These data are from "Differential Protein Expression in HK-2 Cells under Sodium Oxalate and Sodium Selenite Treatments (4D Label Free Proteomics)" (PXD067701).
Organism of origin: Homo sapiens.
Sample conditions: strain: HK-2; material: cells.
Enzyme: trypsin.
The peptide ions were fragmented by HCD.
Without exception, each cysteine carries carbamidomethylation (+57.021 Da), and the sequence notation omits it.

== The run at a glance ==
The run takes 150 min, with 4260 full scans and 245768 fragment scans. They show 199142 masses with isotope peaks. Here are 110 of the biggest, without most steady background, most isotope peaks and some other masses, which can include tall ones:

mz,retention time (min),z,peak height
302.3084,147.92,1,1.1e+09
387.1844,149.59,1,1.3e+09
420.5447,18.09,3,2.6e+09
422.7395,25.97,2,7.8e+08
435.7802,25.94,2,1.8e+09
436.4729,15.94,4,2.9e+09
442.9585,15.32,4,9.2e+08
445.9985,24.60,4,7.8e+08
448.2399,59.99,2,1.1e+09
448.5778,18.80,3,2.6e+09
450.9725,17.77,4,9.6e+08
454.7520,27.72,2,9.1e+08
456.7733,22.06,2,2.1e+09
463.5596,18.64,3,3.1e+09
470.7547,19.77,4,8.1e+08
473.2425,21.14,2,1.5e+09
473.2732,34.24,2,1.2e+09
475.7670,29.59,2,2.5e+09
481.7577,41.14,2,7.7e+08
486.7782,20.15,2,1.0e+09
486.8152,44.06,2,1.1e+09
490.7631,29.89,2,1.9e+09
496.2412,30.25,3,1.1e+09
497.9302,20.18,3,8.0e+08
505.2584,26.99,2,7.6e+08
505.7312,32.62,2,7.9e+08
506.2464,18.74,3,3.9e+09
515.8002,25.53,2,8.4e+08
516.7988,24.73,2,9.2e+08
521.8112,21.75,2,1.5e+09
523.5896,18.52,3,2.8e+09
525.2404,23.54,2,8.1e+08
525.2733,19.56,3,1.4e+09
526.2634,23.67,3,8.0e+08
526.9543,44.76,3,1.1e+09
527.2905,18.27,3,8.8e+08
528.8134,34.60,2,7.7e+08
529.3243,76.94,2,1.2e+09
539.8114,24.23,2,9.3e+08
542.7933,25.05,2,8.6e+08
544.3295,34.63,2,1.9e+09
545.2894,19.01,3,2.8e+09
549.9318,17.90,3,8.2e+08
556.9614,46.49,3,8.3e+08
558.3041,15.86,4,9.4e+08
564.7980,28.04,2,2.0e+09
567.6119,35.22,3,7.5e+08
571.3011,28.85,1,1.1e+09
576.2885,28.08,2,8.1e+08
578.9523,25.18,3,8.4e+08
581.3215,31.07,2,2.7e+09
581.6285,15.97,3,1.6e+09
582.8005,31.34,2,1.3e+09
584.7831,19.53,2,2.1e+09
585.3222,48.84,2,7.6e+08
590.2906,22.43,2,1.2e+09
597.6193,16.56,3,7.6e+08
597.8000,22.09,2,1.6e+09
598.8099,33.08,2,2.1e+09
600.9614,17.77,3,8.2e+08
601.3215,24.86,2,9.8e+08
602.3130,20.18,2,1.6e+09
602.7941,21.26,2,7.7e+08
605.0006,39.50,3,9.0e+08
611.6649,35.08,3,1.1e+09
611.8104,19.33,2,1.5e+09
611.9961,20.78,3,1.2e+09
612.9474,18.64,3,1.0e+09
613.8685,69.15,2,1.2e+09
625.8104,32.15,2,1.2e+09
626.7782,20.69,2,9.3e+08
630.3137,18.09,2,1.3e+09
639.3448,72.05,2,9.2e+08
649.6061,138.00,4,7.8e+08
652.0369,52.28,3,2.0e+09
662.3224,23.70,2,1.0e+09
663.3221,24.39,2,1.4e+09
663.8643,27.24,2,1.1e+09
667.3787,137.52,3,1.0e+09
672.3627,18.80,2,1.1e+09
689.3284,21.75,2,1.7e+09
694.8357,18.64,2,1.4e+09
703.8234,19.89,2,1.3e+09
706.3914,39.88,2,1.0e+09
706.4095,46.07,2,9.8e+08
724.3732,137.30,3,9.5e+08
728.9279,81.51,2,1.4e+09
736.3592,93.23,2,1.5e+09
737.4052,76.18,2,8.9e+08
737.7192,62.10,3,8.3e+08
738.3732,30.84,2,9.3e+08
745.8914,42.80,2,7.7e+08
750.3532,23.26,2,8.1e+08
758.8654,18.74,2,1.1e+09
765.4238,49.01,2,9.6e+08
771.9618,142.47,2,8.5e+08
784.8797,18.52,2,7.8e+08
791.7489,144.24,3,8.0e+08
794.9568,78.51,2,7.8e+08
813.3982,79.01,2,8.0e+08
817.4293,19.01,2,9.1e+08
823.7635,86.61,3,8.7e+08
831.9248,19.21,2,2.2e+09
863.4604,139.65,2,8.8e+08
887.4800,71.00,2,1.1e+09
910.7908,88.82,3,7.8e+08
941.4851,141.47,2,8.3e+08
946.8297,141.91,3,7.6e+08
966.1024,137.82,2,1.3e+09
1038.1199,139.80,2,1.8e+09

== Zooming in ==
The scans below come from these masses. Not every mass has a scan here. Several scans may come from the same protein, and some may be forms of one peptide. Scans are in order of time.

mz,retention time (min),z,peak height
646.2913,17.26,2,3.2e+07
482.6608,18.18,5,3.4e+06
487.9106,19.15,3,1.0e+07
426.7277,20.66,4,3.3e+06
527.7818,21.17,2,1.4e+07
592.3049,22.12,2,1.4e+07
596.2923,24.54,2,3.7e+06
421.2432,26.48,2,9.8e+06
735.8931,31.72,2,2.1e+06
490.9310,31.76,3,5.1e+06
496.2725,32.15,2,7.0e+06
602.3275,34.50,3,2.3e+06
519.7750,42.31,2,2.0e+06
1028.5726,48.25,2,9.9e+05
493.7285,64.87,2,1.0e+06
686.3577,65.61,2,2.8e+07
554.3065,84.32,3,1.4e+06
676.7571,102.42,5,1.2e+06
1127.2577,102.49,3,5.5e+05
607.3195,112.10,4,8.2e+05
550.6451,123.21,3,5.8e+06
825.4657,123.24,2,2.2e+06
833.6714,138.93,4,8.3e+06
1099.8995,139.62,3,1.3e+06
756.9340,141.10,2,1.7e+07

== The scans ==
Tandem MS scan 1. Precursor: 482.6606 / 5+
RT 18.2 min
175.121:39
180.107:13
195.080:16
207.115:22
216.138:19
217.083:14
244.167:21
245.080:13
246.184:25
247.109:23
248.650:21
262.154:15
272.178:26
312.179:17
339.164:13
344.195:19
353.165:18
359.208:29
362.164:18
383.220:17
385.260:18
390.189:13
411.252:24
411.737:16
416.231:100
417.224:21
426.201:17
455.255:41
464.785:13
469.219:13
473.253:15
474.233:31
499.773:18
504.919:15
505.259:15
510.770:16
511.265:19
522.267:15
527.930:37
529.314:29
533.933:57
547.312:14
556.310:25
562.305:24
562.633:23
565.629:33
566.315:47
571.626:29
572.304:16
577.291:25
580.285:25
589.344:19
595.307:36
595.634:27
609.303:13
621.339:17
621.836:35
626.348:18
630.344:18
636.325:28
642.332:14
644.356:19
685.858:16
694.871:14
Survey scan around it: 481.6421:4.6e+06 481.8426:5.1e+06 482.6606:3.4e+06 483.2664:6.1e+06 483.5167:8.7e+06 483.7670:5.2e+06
Proposed peptide: GVHTGSSRPPAPSSHGSLAPLGPSR (low)
Protein: PHD and RING finger domain-containing protein 1 (PHRF1, Q9P1Y6), if the peptide is right
Assignments: 175.12 [y1+]; 180.11 [y3++]; 262.15 [y2+]; 359.21 [y3+]; 416.23 [y4+]; 504.92 [b16+++]; 529.31 [y5+]; 533.93 [b17+++]; 571.63 [b18+++]; 595.31 [b19+++]

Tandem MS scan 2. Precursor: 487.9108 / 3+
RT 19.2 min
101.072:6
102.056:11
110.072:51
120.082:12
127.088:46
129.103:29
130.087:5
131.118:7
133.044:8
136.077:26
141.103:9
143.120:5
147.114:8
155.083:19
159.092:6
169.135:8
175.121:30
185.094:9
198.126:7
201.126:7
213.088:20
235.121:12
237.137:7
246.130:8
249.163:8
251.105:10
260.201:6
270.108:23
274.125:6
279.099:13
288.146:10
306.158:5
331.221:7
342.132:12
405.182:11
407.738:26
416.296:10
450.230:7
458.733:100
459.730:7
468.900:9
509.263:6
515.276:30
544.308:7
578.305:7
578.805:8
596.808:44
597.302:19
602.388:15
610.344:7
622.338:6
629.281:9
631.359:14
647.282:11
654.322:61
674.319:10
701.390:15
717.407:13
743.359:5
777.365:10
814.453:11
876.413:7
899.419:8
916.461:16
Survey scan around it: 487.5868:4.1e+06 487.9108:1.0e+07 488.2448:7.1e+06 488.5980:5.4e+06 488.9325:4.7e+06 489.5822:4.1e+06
Proposed peptide: GPDYIPTEEERR (high)
Protein: OCIA domain-containing protein 1 (OCIAD1, Q9NX40)
Assignments: 102.06 [Imm-E]; 127.09 [a2+]; 136.08 [Imm-Y]; 155.08 [b2+]; 175.12 [y1+]; 185.09 [internal PD-CO]; 213.09 [internal PD]; 251.11 [internal DY-CO]; 270.11 [b3+]; 279.10 [internal DY]; 331.22 [y2+]; 458.73 [y7++]; 468.90 [y11+++]; 515.28 [y8++]; 596.81 [y9++]; 654.32 [y10++]; 916.46 [y7+]

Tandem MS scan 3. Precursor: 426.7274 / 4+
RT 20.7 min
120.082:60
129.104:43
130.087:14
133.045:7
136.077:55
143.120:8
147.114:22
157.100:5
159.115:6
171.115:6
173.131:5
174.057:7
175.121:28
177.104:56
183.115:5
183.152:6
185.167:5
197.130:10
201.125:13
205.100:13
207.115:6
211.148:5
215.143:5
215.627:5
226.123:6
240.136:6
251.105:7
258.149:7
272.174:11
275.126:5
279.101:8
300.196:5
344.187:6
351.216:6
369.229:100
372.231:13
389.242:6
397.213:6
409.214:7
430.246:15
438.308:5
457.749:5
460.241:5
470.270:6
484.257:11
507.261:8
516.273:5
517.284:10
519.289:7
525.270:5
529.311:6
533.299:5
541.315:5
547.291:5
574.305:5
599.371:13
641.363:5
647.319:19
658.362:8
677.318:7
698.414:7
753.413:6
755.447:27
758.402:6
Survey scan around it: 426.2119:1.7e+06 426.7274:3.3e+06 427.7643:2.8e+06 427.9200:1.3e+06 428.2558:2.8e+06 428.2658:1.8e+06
Proposed peptide: HHPTTLAVGICSPASR (fairly high)
Protein: CD70 antigen (CD70, P32970)
Assignments: 133.05 [Imm-C(cam)]; 175.12 [y1+]; 207.12 [y4-NH3++]; 215.63 [y4++]; 275.13 [b2+]; 344.19 [b6++]; 430.25 [y4+]; 457.75 [b9++]; 517.28 [y5+]; 677.32 [y6+]; 758.40 [b7+]

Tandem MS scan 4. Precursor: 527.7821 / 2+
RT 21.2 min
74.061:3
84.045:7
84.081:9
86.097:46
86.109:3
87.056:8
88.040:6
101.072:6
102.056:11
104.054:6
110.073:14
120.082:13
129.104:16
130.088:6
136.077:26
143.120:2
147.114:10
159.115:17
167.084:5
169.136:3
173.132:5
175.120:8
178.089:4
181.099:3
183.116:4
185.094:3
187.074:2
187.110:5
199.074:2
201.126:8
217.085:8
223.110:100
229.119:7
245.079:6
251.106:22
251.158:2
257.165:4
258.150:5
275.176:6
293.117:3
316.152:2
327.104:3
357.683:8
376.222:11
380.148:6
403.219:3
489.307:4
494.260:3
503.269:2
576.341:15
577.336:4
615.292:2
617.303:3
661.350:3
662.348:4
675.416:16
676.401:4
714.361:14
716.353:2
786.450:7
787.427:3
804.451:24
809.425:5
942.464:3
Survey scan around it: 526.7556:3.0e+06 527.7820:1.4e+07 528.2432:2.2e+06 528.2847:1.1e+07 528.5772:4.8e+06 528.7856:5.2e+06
Proposed peptide: SYEVSLTQK (high)
Protein: OCIA domain-containing protein 1 (OCIAD1, Q9NX40)
Assignments: 74.06 [Imm-T]; 84.05 [Imm-E-H2O]; 84.08 [Imm-K-NH3]; 86.10 [Imm-L/I]; 101.07 [Imm-Q]; 102.06 [Imm-E]; 129.10 [y1-H2O+]; 130.09 [y1-NH3+]; 136.08 [Imm-Y]; 147.11 [y1+]; 159.12 [internal VS-CO]; 173.13 [internal SL-CO]; 183.12 [internal SL-H2O]; 187.11 [internal VS]; 201.13 [internal SL]; 223.11 [a2+]; 229.12 [internal EV]; 251.11 [b2+]; 257.17 [y2-H2O+]; 258.15 [y2-NH3+]; 275.18 [y2+]; 293.12 [internal YE]; 316.15 [internal EVS]; 376.22 [y3+]; 380.15 [b3+]; 489.31 [y4+]; 576.34 [y5+]; 675.42 [y6+]; 786.45 [y7-H2O+]; 787.43 [y7-NH3+]; 804.45 [y7+]

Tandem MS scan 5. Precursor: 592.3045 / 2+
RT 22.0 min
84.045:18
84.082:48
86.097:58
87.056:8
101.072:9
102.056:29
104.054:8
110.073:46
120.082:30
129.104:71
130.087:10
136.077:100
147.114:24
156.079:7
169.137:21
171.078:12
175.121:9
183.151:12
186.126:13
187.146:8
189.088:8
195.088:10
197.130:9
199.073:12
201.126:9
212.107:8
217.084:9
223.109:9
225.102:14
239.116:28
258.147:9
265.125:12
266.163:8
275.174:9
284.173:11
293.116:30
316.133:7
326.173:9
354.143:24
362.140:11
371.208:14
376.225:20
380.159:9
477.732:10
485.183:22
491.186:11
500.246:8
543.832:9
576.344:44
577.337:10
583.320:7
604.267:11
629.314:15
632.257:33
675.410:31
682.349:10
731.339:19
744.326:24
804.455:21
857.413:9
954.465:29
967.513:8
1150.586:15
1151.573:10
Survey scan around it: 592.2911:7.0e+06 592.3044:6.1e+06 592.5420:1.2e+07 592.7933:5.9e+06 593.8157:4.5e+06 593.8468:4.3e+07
Against scan 4, this peptide measures about 129.04 Da heavier. The peaks in common include that scan's y1+, y2+, y3+, y5+, y6+ and y7+.
Proposed peptide: ESYEVSLTQK (high)
Protein: OCIA domain-containing protein 1 (OCIAD1, Q9NX40)
Assignments: 84.05 [Imm-E-H2O]; 84.08 [Imm-K-NH3]; 86.10 [Imm-L/I]; 101.07 [Imm-Q]; 102.06 [a1+]; 129.10 [y1-H2O+]; 130.09 [y1-NH3+]; 136.08 [Imm-Y]; 147.11 [y1+]; 189.09 [a2+]; 199.07 [b2-H2O+]; 217.08 [b2+]; 258.15 [y2-NH3+]; 275.17 [y2+]; 362.14 [b3-H2O+]; 376.23 [y3+]; 491.19 [b4-H2O+]; 576.34 [y5+]; 675.41 [y6+]; 804.46 [y7+]; 967.51 [y8+]

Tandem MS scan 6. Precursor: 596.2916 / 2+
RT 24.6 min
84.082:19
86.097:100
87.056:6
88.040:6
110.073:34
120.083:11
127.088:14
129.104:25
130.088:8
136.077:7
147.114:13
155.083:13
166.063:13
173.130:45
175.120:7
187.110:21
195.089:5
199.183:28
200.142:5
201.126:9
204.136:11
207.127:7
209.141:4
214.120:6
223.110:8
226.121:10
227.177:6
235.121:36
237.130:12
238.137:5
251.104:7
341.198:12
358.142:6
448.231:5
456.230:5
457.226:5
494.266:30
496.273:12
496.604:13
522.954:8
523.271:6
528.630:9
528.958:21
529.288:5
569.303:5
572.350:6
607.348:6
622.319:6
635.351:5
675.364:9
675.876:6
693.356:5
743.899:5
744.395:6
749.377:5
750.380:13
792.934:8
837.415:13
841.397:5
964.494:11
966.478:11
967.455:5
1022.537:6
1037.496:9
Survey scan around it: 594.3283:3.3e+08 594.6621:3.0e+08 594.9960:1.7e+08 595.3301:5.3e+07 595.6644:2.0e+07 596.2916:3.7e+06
Proposed peptide: GPAESDEFLAR (medium)
Protein: E3 ubiquitin-protein ligase UBR4 (UBR4, Q5T4S7), if the peptide is right
Assignments: 86.10 [Imm-L/I]; 88.04 [Imm-D]; 120.08 [Imm-F]; 127.09 [a2+]; 155.08 [b2+]; 175.12 [y1+]; 226.12 [b3+]; 635.35 [y5+]; 750.38 [y6+]; 837.42 [y7+]; 1037.50 [y9+]

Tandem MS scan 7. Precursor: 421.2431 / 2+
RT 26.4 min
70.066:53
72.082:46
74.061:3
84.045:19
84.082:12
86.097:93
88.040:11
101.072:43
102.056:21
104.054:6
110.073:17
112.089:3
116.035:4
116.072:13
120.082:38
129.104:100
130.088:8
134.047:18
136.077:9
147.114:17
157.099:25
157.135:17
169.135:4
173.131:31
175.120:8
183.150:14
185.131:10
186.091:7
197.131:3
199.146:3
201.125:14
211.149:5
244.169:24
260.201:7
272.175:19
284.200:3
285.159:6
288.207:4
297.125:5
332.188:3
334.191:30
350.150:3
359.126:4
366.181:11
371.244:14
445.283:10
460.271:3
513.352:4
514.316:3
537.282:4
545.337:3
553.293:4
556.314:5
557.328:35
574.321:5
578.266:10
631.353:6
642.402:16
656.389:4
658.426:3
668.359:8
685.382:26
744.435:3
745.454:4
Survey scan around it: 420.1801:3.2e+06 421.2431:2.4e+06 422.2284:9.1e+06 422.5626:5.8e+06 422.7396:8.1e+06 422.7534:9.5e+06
Proposed peptide: GVQWVRP (fairly high)
Protein: CD70 antigen (CD70, P32970)
Assignments: 70.07 [Imm-P]; 72.08 [Imm-V]; 84.05 [Imm-Q-NH3]; 101.07 [Imm-Q]; 112.09 [Imm-R-NH3]; 116.07 [y1+]; 129.10 [a2+]; 157.10 [b2+]; 272.18 [y2+]; 285.16 [b3+]; 371.24 [y3+]; 557.33 [y4+]; 668.36 [y5-NH3+]; 685.38 [y5+]

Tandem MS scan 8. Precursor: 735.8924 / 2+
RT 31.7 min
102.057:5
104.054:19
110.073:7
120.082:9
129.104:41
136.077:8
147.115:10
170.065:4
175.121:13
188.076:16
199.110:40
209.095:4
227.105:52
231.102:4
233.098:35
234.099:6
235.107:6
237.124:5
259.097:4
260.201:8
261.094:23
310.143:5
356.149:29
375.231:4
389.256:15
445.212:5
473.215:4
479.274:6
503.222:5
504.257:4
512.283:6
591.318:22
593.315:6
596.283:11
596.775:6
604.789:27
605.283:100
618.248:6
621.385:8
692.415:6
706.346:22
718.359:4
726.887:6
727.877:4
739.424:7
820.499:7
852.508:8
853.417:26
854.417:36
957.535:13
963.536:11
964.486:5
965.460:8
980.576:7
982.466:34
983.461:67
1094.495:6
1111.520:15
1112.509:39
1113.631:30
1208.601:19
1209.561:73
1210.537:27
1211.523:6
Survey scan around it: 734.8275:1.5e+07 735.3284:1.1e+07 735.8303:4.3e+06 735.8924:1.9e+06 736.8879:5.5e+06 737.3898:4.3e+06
Proposed peptide: EPTYQLNIHDIK (high)
Protein: E3 ubiquitin-protein ligase UBR4 (UBR4, Q5T4S7)
Assignments: 102.06 [a1+]; 110.07 [Imm-H]; 129.10 [y1-H2O+]; 136.08 [Imm-Y]; 147.12 [y1+]; 199.11 [a2+]; 209.10 [b2-H2O+]; 227.11 [b2+]; 260.20 [y2+]; 310.14 [b3-H2O+]; 375.23 [y3+]; 473.22 [b4-H2O+]; 512.28 [y4+]; 726.89 [parent-H2O++]; 739.42 [y6+]; 852.51 [y7+]; 963.54 [y8-NH3+]; 980.58 [y8+]

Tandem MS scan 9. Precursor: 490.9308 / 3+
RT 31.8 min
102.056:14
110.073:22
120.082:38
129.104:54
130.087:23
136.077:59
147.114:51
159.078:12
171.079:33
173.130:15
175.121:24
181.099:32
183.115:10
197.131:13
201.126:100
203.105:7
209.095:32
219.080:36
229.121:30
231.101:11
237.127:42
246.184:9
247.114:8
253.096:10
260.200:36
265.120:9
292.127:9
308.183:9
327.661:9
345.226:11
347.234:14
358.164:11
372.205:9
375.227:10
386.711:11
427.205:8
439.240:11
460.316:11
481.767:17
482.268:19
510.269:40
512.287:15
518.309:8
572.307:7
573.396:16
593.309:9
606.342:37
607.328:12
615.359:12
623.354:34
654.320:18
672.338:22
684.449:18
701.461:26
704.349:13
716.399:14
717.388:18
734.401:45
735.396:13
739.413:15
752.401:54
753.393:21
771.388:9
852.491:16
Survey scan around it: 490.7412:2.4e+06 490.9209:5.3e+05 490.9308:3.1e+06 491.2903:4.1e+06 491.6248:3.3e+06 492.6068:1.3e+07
Same neutral mass as scan 8, in a different charge state and at about the same time. Recurring here: that scan's y1+, y2+, y3+, y4+, y6+ and y7+.
Proposed peptide: EPTYQLNIHDIK (high)
Protein: E3 ubiquitin-protein ligase UBR4 (UBR4, Q5T4S7)
Assignments: 102.06 [a1+]; 110.07 [Imm-H]; 129.10 [y1-H2O+]; 130.09 [y1-NH3+]; 136.08 [Imm-Y]; 147.11 [y1+]; 209.10 [b2-H2O+]; 260.20 [y2+]; 375.23 [y3+]; 482.27 [y8-NH3++]; 512.29 [y4+]; 572.31 [y9++]; 654.32 [b11-NH3++]; 739.41 [y6+]; 852.49 [y7+]

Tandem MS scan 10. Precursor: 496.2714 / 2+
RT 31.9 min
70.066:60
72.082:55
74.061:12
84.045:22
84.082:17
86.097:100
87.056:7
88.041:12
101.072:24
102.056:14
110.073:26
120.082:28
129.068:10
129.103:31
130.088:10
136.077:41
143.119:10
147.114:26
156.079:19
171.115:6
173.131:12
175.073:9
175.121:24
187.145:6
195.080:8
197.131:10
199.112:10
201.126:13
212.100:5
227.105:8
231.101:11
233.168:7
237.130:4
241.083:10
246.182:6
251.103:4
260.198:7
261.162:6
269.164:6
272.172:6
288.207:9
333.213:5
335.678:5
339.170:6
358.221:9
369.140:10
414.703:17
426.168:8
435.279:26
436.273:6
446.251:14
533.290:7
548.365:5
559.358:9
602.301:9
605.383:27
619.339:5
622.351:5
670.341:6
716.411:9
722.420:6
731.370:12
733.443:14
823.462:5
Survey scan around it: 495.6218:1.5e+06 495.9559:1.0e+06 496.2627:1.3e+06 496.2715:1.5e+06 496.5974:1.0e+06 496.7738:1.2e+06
Proposed peptide: EEQGIFLR (high)
Protein: E3 ubiquitin-protein ligase UBR4 (UBR4, Q5T4S7)
Assignments: 84.05 [Imm-E-H2O]; 86.10 [Imm-L/I]; 101.07 [Imm-Q]; 102.06 [a1+]; 120.08 [Imm-F]; 175.12 [y1+]; 231.10 [a2+]; 241.08 [b2-H2O+]; 288.21 [y2+]; 369.14 [b3-H2O+]; 426.17 [b4-H2O+]; 435.28 [y3+]; 548.37 [y4+]; 605.38 [y5+]; 716.41 [y6-NH3+]; 733.44 [y6+]

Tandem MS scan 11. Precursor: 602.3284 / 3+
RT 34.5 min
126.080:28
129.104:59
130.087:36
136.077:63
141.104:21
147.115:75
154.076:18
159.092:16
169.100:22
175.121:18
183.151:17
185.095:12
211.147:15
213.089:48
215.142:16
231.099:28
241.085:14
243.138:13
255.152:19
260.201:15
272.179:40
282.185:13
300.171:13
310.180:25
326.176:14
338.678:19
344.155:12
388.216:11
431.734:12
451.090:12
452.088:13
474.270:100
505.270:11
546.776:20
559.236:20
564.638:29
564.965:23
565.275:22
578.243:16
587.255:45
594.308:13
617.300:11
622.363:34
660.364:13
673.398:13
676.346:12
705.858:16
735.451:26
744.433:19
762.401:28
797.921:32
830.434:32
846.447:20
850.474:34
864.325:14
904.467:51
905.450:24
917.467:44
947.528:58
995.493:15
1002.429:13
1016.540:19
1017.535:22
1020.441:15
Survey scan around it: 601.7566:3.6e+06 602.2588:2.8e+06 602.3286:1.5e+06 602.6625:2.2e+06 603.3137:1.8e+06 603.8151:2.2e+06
Proposed peptide: LPALGEAHVSPEVATADK (high)
Protein: PHD and RING finger domain-containing protein 1 (PHRF1, Q9P1Y6)
Assignments: 129.10 [y1-H2O+]; 130.09 [y1-NH3+]; 147.12 [y1+]; 183.15 [a2+]; 211.15 [b2+]; 282.19 [b3+]; 326.18 [internal PEV]; 505.27 [y5+]; 564.64 [y17+++]; 705.86 [y14++]; 762.40 [y15++]; 797.92 [y16++]; 830.43 [y8+]; 846.45 [y17++]; 917.47 [y9+]; 1016.54 [y10+]; 1017.54 [y10+ isotope]

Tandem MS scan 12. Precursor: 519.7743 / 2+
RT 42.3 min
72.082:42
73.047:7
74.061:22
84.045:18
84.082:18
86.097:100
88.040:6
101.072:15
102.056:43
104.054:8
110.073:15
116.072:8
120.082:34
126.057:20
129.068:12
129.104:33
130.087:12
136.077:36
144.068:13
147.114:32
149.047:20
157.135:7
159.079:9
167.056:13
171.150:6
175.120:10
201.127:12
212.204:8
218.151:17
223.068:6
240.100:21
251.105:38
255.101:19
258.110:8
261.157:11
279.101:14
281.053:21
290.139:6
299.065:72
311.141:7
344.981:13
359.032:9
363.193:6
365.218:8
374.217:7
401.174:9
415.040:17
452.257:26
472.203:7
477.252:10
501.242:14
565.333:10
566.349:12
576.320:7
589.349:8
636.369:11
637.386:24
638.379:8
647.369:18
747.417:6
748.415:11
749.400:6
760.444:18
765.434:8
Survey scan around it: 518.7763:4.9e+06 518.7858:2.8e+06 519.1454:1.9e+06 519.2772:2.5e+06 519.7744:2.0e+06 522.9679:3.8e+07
Proposed peptide: DYLAVCGLK (medium)
Protein: E3 ubiquitin-protein ligase UBR4 (UBR4, Q5T4S7), if the peptide is right
Assignments: 72.08 [Imm-V]; 84.08 [Imm-K-NH3]; 86.10 [Imm-L/I]; 88.04 [a1+]; 129.10 [y1-H2O+]; 130.09 [y1-NH3+]; 136.08 [Imm-Y]; 147.11 [y1+]; 251.11 [a2+]; 279.10 [b2+]; 477.25 [y4+]; 576.32 [y5+]; 760.44 [y7+]

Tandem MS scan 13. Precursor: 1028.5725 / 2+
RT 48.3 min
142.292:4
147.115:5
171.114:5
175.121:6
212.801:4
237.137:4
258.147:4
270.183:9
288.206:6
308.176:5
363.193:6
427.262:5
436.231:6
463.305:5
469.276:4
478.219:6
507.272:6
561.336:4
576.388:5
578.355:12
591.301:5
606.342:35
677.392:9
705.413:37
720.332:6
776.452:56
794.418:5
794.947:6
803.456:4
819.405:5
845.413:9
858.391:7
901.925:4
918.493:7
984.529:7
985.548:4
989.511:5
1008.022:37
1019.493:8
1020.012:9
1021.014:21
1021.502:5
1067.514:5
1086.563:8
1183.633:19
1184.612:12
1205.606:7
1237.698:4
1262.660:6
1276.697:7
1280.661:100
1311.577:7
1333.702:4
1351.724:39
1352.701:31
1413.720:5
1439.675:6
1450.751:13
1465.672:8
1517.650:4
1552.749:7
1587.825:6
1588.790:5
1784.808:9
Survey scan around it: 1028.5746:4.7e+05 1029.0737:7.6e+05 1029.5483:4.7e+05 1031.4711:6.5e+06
Proposed peptide: AVVAQHVAPPPGIVEIDSEK (high)
Protein: AT-rich interactive domain-containing protein 2 (ARID2, Q68CP9)
Assignments: 147.12 [y1+]; 171.11 [b2+]; 237.14 [internal HV]; 258.15 [y2-H2O+]; 270.18 [b3+]; 363.19 [y3+]; 436.23 [internal VAQH]; 469.28 [b5+]; 478.22 [y4+]; 591.30 [y5+]; 606.34 [b6+]; 705.41 [b7+]; 720.33 [y6+]; 776.45 [b8+]; 794.42 [y15++]; 819.41 [y7+]; 984.53 [y19-NH3++]; 989.51 [y9+]; 1086.56 [y10+]; 1183.63 [y11+]; 1237.70 [b13+]; 1262.66 [y12-H2O+]; 1280.66 [y12+]; 1333.70 [y13-H2O+]; 1351.72 [y13+]; 1450.75 [y14+]; 1587.83 [y15+]

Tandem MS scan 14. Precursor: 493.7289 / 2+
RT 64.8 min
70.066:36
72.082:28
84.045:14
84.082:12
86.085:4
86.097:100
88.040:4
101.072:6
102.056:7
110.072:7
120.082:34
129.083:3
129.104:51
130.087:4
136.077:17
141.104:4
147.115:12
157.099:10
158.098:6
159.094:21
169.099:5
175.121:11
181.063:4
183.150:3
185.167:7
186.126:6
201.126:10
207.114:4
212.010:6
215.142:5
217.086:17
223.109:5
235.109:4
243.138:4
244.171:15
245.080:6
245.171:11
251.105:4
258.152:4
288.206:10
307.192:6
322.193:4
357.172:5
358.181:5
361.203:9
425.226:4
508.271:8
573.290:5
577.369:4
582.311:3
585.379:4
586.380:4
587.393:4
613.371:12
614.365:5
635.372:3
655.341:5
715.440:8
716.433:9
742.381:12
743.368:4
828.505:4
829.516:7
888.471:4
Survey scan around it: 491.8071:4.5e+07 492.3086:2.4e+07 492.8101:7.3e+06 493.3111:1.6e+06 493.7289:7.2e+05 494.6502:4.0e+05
Proposed peptide: DESFWFR (medium)
Protein: OCIA domain-containing protein 1 (OCIAD1, Q9NX40), if the peptide is right
Assignments: 84.05 [Imm-E-H2O]; 88.04 [a1+]; 102.06 [Imm-E]; 120.08 [Imm-F]; 159.09 [Imm-W]; 175.12 [y1+]; 217.09 [a2+]; 245.08 [b2+]; 322.19 [y2+]; 508.27 [y3+]; 655.34 [y4+]; 742.38 [y5+]

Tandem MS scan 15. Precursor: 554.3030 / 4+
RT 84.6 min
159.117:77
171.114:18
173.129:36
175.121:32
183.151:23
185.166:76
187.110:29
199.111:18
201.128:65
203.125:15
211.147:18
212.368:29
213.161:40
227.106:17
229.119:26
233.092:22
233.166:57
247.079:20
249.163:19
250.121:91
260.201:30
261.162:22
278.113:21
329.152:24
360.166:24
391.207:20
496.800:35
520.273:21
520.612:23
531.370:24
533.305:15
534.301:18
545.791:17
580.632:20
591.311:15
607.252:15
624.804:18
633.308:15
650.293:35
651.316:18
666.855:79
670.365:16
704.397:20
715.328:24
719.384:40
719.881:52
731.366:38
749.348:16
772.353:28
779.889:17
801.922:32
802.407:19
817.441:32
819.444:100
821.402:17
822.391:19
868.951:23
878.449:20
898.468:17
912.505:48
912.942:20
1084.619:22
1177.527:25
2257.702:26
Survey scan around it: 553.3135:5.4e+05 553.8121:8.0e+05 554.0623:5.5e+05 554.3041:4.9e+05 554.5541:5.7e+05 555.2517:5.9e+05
Proposed peptide: NYLSVSLSEHHMATLASIIK (fairly high)
Protein: E3 ubiquitin-protein ligase UBR4 (UBR4, Q5T4S7)
Assignments: 250.12 [a2+]; 260.20 [y2+]; 278.11 [b2+]; 391.21 [b3+]; 534.30 [y10-NH3++]; 666.86 [y12-H2O++]; 719.38 [y13++]; 719.88 [y13++ isotope]; 819.44 [y15++]; 912.51 [y17++]; 912.94 [b17-NH3++]; 1084.62 [y10+]

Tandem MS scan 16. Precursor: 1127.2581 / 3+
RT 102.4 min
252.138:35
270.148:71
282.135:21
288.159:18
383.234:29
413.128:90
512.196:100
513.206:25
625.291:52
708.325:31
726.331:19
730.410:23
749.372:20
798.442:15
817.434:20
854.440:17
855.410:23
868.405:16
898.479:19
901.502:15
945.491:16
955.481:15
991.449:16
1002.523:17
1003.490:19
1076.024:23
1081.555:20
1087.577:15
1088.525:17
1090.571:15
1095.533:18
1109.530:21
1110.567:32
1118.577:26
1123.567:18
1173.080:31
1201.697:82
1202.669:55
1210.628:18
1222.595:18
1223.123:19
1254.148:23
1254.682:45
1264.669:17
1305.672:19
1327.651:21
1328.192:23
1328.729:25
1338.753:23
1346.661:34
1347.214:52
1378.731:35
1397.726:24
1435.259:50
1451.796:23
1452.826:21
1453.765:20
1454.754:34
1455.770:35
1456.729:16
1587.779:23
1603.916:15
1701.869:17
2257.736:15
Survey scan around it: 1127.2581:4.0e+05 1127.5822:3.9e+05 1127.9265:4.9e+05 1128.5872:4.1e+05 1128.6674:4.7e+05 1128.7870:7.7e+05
Proposed peptide: DCHVLTFSSSGSVSDHLVLHPQLATGNFIIK (low)
Protein: E3 ubiquitin-protein ligase UBR4 (UBR4, Q5T4S7), if the peptide is right
Assignments: 413.13 [b3+]; 512.20 [b4+]; 708.33 [b6-H2O+]; 726.33 [b6+]; 1201.70 [y11+]; 1210.63 [y23++]; 1254.15 [y24++]; 1338.75 [y12+]

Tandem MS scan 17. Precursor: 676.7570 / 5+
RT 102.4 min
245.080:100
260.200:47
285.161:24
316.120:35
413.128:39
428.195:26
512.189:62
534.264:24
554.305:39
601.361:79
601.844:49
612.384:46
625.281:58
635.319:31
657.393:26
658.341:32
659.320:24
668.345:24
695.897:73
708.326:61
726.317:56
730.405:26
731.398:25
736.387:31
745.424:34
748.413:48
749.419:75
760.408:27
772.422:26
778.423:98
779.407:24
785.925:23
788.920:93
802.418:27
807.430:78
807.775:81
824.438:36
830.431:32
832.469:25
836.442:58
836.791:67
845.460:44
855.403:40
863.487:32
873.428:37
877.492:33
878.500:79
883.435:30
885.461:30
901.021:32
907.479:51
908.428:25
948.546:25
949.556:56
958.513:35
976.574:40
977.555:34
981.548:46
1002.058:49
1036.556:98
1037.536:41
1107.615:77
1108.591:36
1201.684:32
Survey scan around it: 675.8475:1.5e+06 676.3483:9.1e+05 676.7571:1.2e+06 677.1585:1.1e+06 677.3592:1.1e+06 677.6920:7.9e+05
Proposed peptide: DCHVLTFSSSGSVSDHLVLHPQLATGNFIIK (high)
Protein: E3 ubiquitin-protein ligase UBR4 (UBR4, Q5T4S7)
Assignments: 260.20 [y2+]; 413.13 [b3+]; 428.20 [b7-H2O++]; 512.19 [b4+]; 601.36 [y11++]; 625.28 [b5+]; 708.33 [b6-H2O+]; 726.32 [b6+]; 730.41 [y20+++]; 749.42 [y21+++]; 778.42 [y22+++]; 807.43 [y23+++]; 836.44 [y24+++]; 863.49 [y8+]; 885.46 [y25+++]; 901.02 [y16++]; 976.57 [y9+]; 1002.06 [y18++]; 1201.68 [y11+]

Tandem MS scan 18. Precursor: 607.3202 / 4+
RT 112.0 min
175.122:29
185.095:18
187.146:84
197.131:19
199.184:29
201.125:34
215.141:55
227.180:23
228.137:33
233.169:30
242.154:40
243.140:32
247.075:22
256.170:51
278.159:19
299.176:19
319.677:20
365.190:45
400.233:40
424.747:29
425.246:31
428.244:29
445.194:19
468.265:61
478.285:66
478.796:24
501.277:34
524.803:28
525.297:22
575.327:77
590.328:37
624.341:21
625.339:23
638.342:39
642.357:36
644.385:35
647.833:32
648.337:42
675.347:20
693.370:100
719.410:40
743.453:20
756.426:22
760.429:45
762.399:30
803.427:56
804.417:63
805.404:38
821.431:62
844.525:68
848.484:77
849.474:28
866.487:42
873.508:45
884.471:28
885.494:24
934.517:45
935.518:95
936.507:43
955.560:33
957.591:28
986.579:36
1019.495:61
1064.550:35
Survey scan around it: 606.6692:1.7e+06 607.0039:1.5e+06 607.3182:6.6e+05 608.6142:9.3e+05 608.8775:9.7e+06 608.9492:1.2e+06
Proposed peptide: KGLEFPMTDLDMLSPIHTPQR (high)
Protein: Target of Myb1 membrane trafficking protein (TOM1, O60784)
Assignments: 175.12 [y1+]; 319.68 [y5++]; 400.23 [y3+]; 424.75 [y7++]; 425.25 [y7++ isotope]; 428.24 [b4+]; 468.27 [y8++]; 501.28 [y4+]; 524.80 [y9++]; 575.33 [b5+]; 590.33 [y10++]; 638.34 [y5+]; 647.83 [y11++]; 648.34 [y11++ isotope]; 803.43 [b7+]; 848.48 [y7+]; 935.52 [y8+]; 1019.50 [b9+]
Looks chimeric with: TLQGLEIELQSQLSMK, 3+, precursor 606.67. Ions: 215.14 [b2+]; 278.16 [y2+]; 365.19 [y3+]; 642.36 [b6+]; 693.37 [y6+]; 821.43 [y7+]; 934.52 [y8+]

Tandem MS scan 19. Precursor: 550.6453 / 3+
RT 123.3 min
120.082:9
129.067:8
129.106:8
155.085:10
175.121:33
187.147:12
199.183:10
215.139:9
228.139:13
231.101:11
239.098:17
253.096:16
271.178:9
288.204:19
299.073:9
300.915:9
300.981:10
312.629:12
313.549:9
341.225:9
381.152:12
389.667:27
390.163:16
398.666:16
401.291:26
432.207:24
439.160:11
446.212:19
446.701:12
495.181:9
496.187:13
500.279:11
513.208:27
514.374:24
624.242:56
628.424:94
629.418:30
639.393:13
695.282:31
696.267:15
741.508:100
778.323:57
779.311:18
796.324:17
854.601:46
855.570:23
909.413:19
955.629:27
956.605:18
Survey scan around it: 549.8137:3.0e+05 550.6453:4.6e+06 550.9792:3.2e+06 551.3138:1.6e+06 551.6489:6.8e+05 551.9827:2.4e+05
Proposed peptide: HDADGQATLLNLLLR (high)
Protein: 26S proteasome non-ATPase regulatory subunit 3 (PSMD3, O43242)
Assignments: 175.12 [y1+]; 187.15 [internal TL-CO]; 215.14 [internal TL]; 253.10 [b2+]; 271.18 [y2-NH3+]; 288.20 [y2+]; 312.63 [b6++]; 389.67 [b8-H2O++]; 398.67 [b8++]; 401.29 [y3+]; 439.16 [b4+]; 446.21 [b9-H2O++]; 446.70 [b9-NH3++]; 496.19 [b5+]; 514.37 [y4+]; 624.24 [b6+]; 628.42 [y5+]; 695.28 [b7+]; 741.51 [y6+]; 778.32 [b8-H2O+]; 779.31 [b8-NH3+]; 796.32 [b8+]; 854.60 [y7+]; 909.41 [b9+]; 955.63 [y8+]

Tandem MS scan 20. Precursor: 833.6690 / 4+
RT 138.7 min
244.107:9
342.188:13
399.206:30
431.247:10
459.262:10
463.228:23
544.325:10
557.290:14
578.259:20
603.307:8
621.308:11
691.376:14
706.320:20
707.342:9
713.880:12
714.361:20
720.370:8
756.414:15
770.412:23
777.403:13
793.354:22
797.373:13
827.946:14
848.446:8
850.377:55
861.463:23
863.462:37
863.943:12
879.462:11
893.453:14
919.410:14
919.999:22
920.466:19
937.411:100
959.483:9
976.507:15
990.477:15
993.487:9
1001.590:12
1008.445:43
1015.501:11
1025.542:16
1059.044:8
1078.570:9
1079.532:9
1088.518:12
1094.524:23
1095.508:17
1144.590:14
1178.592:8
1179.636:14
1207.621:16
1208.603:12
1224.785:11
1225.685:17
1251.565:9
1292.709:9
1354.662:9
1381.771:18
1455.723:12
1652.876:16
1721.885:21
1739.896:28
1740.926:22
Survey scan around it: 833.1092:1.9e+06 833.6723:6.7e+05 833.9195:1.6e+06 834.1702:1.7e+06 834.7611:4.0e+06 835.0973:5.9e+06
Proposed peptide: APVYLFEQVQHNLLSPPFGWASGSQDSNSR (fairly high)
Protein: E3 ubiquitin-protein ligase UBR4 (UBR4, Q5T4S7)
Assignments: 399.21 [internal PPFG]; 463.23 [y4+]; 544.33 [b5+]; 578.26 [y5+]; 691.38 [b6+]; 706.32 [y6+]; 713.88 [b12++]; 770.41 [b13++]; 793.35 [y7+]; 850.38 [y8+]; 861.46 [b15-H2O++]; 919.41 [y9-H2O+]; 937.41 [y9+]; 1008.45 [y10+]; 1251.57 [y12+]; 1652.88 [b14+]; 1721.89 [b15-H2O+]; 1739.90 [b15+]

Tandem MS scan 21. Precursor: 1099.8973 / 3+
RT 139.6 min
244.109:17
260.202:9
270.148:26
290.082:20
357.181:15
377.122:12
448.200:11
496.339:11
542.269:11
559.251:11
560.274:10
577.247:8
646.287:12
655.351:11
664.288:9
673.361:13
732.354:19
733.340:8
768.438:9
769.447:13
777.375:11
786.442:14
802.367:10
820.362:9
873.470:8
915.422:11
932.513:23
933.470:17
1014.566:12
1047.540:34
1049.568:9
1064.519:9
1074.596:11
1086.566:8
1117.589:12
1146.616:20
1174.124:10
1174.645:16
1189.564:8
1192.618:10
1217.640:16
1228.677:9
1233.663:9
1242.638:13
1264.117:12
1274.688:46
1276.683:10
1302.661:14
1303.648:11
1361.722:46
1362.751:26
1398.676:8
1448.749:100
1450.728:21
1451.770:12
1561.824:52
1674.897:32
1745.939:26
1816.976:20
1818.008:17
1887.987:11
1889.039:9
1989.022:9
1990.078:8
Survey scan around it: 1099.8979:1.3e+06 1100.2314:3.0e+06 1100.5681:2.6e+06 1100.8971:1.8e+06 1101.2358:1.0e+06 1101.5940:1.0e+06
Proposed peptide: SSICESSSLISSATAAALLSSGAVDYCLHVLK (fairly high)
Protein: E3 ubiquitin-protein ligase UBR4 (UBR4, Q5T4S7)
Assignments: 260.20 [y2+]; 270.15 [b3-H2O+]; 769.45 [y6+]; 873.47 [y16++]; 932.51 [y7+]; 1047.54 [y8+]; 1064.52 [b10+]; 1117.59 [y22++]; 1146.62 [y9+]; 1174.12 [y23++]; 1217.64 [y10+]; 1274.69 [y11+]; 1361.72 [y12+]; 1448.75 [y13+]; 1561.82 [y14+]; 1674.90 [y15+]; 1745.94 [y16+]; 1816.98 [y17+]; 1887.99 [y18+]; 1989.02 [y19+]

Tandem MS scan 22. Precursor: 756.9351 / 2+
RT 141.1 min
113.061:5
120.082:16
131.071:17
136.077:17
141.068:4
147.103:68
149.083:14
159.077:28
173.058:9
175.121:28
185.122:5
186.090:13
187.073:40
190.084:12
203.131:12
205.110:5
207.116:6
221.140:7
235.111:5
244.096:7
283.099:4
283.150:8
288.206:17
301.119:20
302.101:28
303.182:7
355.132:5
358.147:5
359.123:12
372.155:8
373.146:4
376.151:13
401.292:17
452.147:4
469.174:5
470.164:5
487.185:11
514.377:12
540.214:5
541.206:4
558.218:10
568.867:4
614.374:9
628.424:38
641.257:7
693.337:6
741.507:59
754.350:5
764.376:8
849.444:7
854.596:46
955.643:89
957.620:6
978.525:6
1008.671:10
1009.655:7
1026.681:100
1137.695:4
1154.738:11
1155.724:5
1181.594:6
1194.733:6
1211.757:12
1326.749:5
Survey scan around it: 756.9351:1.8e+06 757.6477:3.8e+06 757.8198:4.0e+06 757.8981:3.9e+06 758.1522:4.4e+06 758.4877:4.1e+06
Compared with scan 19, the neutral mass is about 137.06 Da lighter. Shared peaks include that scan's y1+, y2+, y3+, y4+, y5+, y6+, y7+ and y8+. Moved by the same mass: scan 19's b4+ to 302.10 (b3+ here), b5+ to 359.12 (b4+ here), b6+ to 487.19 (b5+ here), b7+ to 558.22 (b6+ here).
Proposed peptide: DADGQATLLNLLLR (high)
Protein: 26S proteasome non-ATPase regulatory subunit 3 (PSMD3, O43242)
Assignments: 159.08 [a2+]; 173.06 [internal DG]; 175.12 [y1+]; 186.09 [internal GQ]; 187.07 [b2+]; 244.10 [internal ADG]; 288.21 [y2+]; 301.12 [internal DGQ]; 302.10 [b3+]; 359.12 [b4+]; 372.16 [internal ADGQ]; 401.29 [y3+]; 469.17 [b5-H2O+]; 487.19 [b5+]; 514.38 [y4+]; 540.21 [b6-H2O+]; 558.22 [b6+]; 568.87 [y10-H2O++]; 628.42 [y5+]; 641.26 [b7-H2O+]; 741.51 [y6+]; 754.35 [b8-H2O+]; 854.60 [y7+]; 955.64 [y8+]; 1008.67 [y9-H2O+]; 1009.66 [y9-NH3+]; 1026.68 [y9+]; 1154.74 [y10+]; 1194.73 [y11-NH3+]; 1211.76 [y11+]

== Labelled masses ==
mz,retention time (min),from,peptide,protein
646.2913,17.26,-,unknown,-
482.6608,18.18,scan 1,GVHTGSSRPPAPSSHGSLAPLGPSR (only a guess),"PHRF1, if the peptide is right"
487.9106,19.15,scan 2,GPDYIPTEEERR,OCIAD1
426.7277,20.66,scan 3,HHPTTLAVGICSPASR,CD70
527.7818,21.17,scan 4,SYEVSLTQK,OCIAD1
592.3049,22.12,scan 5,ESYEVSLTQK,OCIAD1
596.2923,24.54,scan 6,GPAESDEFLAR (uncertain),"UBR4, if the peptide is right"
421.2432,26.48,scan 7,GVQWVRP,CD70
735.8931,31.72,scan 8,EPTYQLNIHDIK,UBR4
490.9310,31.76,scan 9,EPTYQLNIHDIK,UBR4
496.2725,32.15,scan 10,EEQGIFLR,UBR4
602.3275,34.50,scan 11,LPALGEAHVSPEVATADK,PHRF1
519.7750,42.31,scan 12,DYLAVCGLK (uncertain),"UBR4, if the peptide is right"
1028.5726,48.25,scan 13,AVVAQHVAPPPGIVEIDSEK,ARID2
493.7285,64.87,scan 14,DESFWFR (uncertain),"OCIAD1, if the peptide is right"
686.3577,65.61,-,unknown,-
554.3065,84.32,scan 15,NYLSVSLSEHHMATLASIIK,UBR4
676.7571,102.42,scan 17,DCHVLTFSSSGSVSDHLVLHPQLATGNFIIK,UBR4
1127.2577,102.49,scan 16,DCHVLTFSSSGSVSDHLVLHPQLATGNFIIK (uncertain),"UBR4, if the peptide is right"
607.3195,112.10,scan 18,KGLEFPMTDLDMLSPIHTPQR,TOM1
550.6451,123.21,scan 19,HDADGQATLLNLLLR,PSMD3
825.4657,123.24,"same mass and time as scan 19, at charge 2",HDADGQATLLNLLLR,PSMD3
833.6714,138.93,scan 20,APVYLFEQVQHNLLSPPFGWASGSQDSNSR,UBR4
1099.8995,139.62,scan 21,SSICESSSLISSATAAALLSSGAVDYCLHVLK,UBR4
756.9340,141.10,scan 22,DADGQATLLNLLLR,PSMD3

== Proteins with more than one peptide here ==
- Scans 2, 4 and 5: 3 peptides of OCIA domain-containing protein 1 (OCIAD1, Q9NX40). These scans cover residues 22-33 and 208-217 of its 245 residues. Scan 14 may belong here too.
- Scans 3 and 7: 2 peptides of CD70 antigen (CD70, P32970). These scans cover residues 123-138 and 187-193 of its 193 residues.
- Scans 8, 9, 10, 15, 17, 20 and 21: 6 peptides of E3 ubiquitin-protein ligase UBR4 (UBR4, Q5T4S7). These scans cover residues 672-691, 872-901, 1974-2004, 3072-3103, 3245-3252 and 4951-4962 of its 5183 residues. Scans 6, 12 and 16 may belong here too.
- Scans 19 and 22: 2 peptides of 26S proteasome non-ATPase regulatory subunit 3 (PSMD3, O43242). These scans cover residues 242-256 of its 534 residues.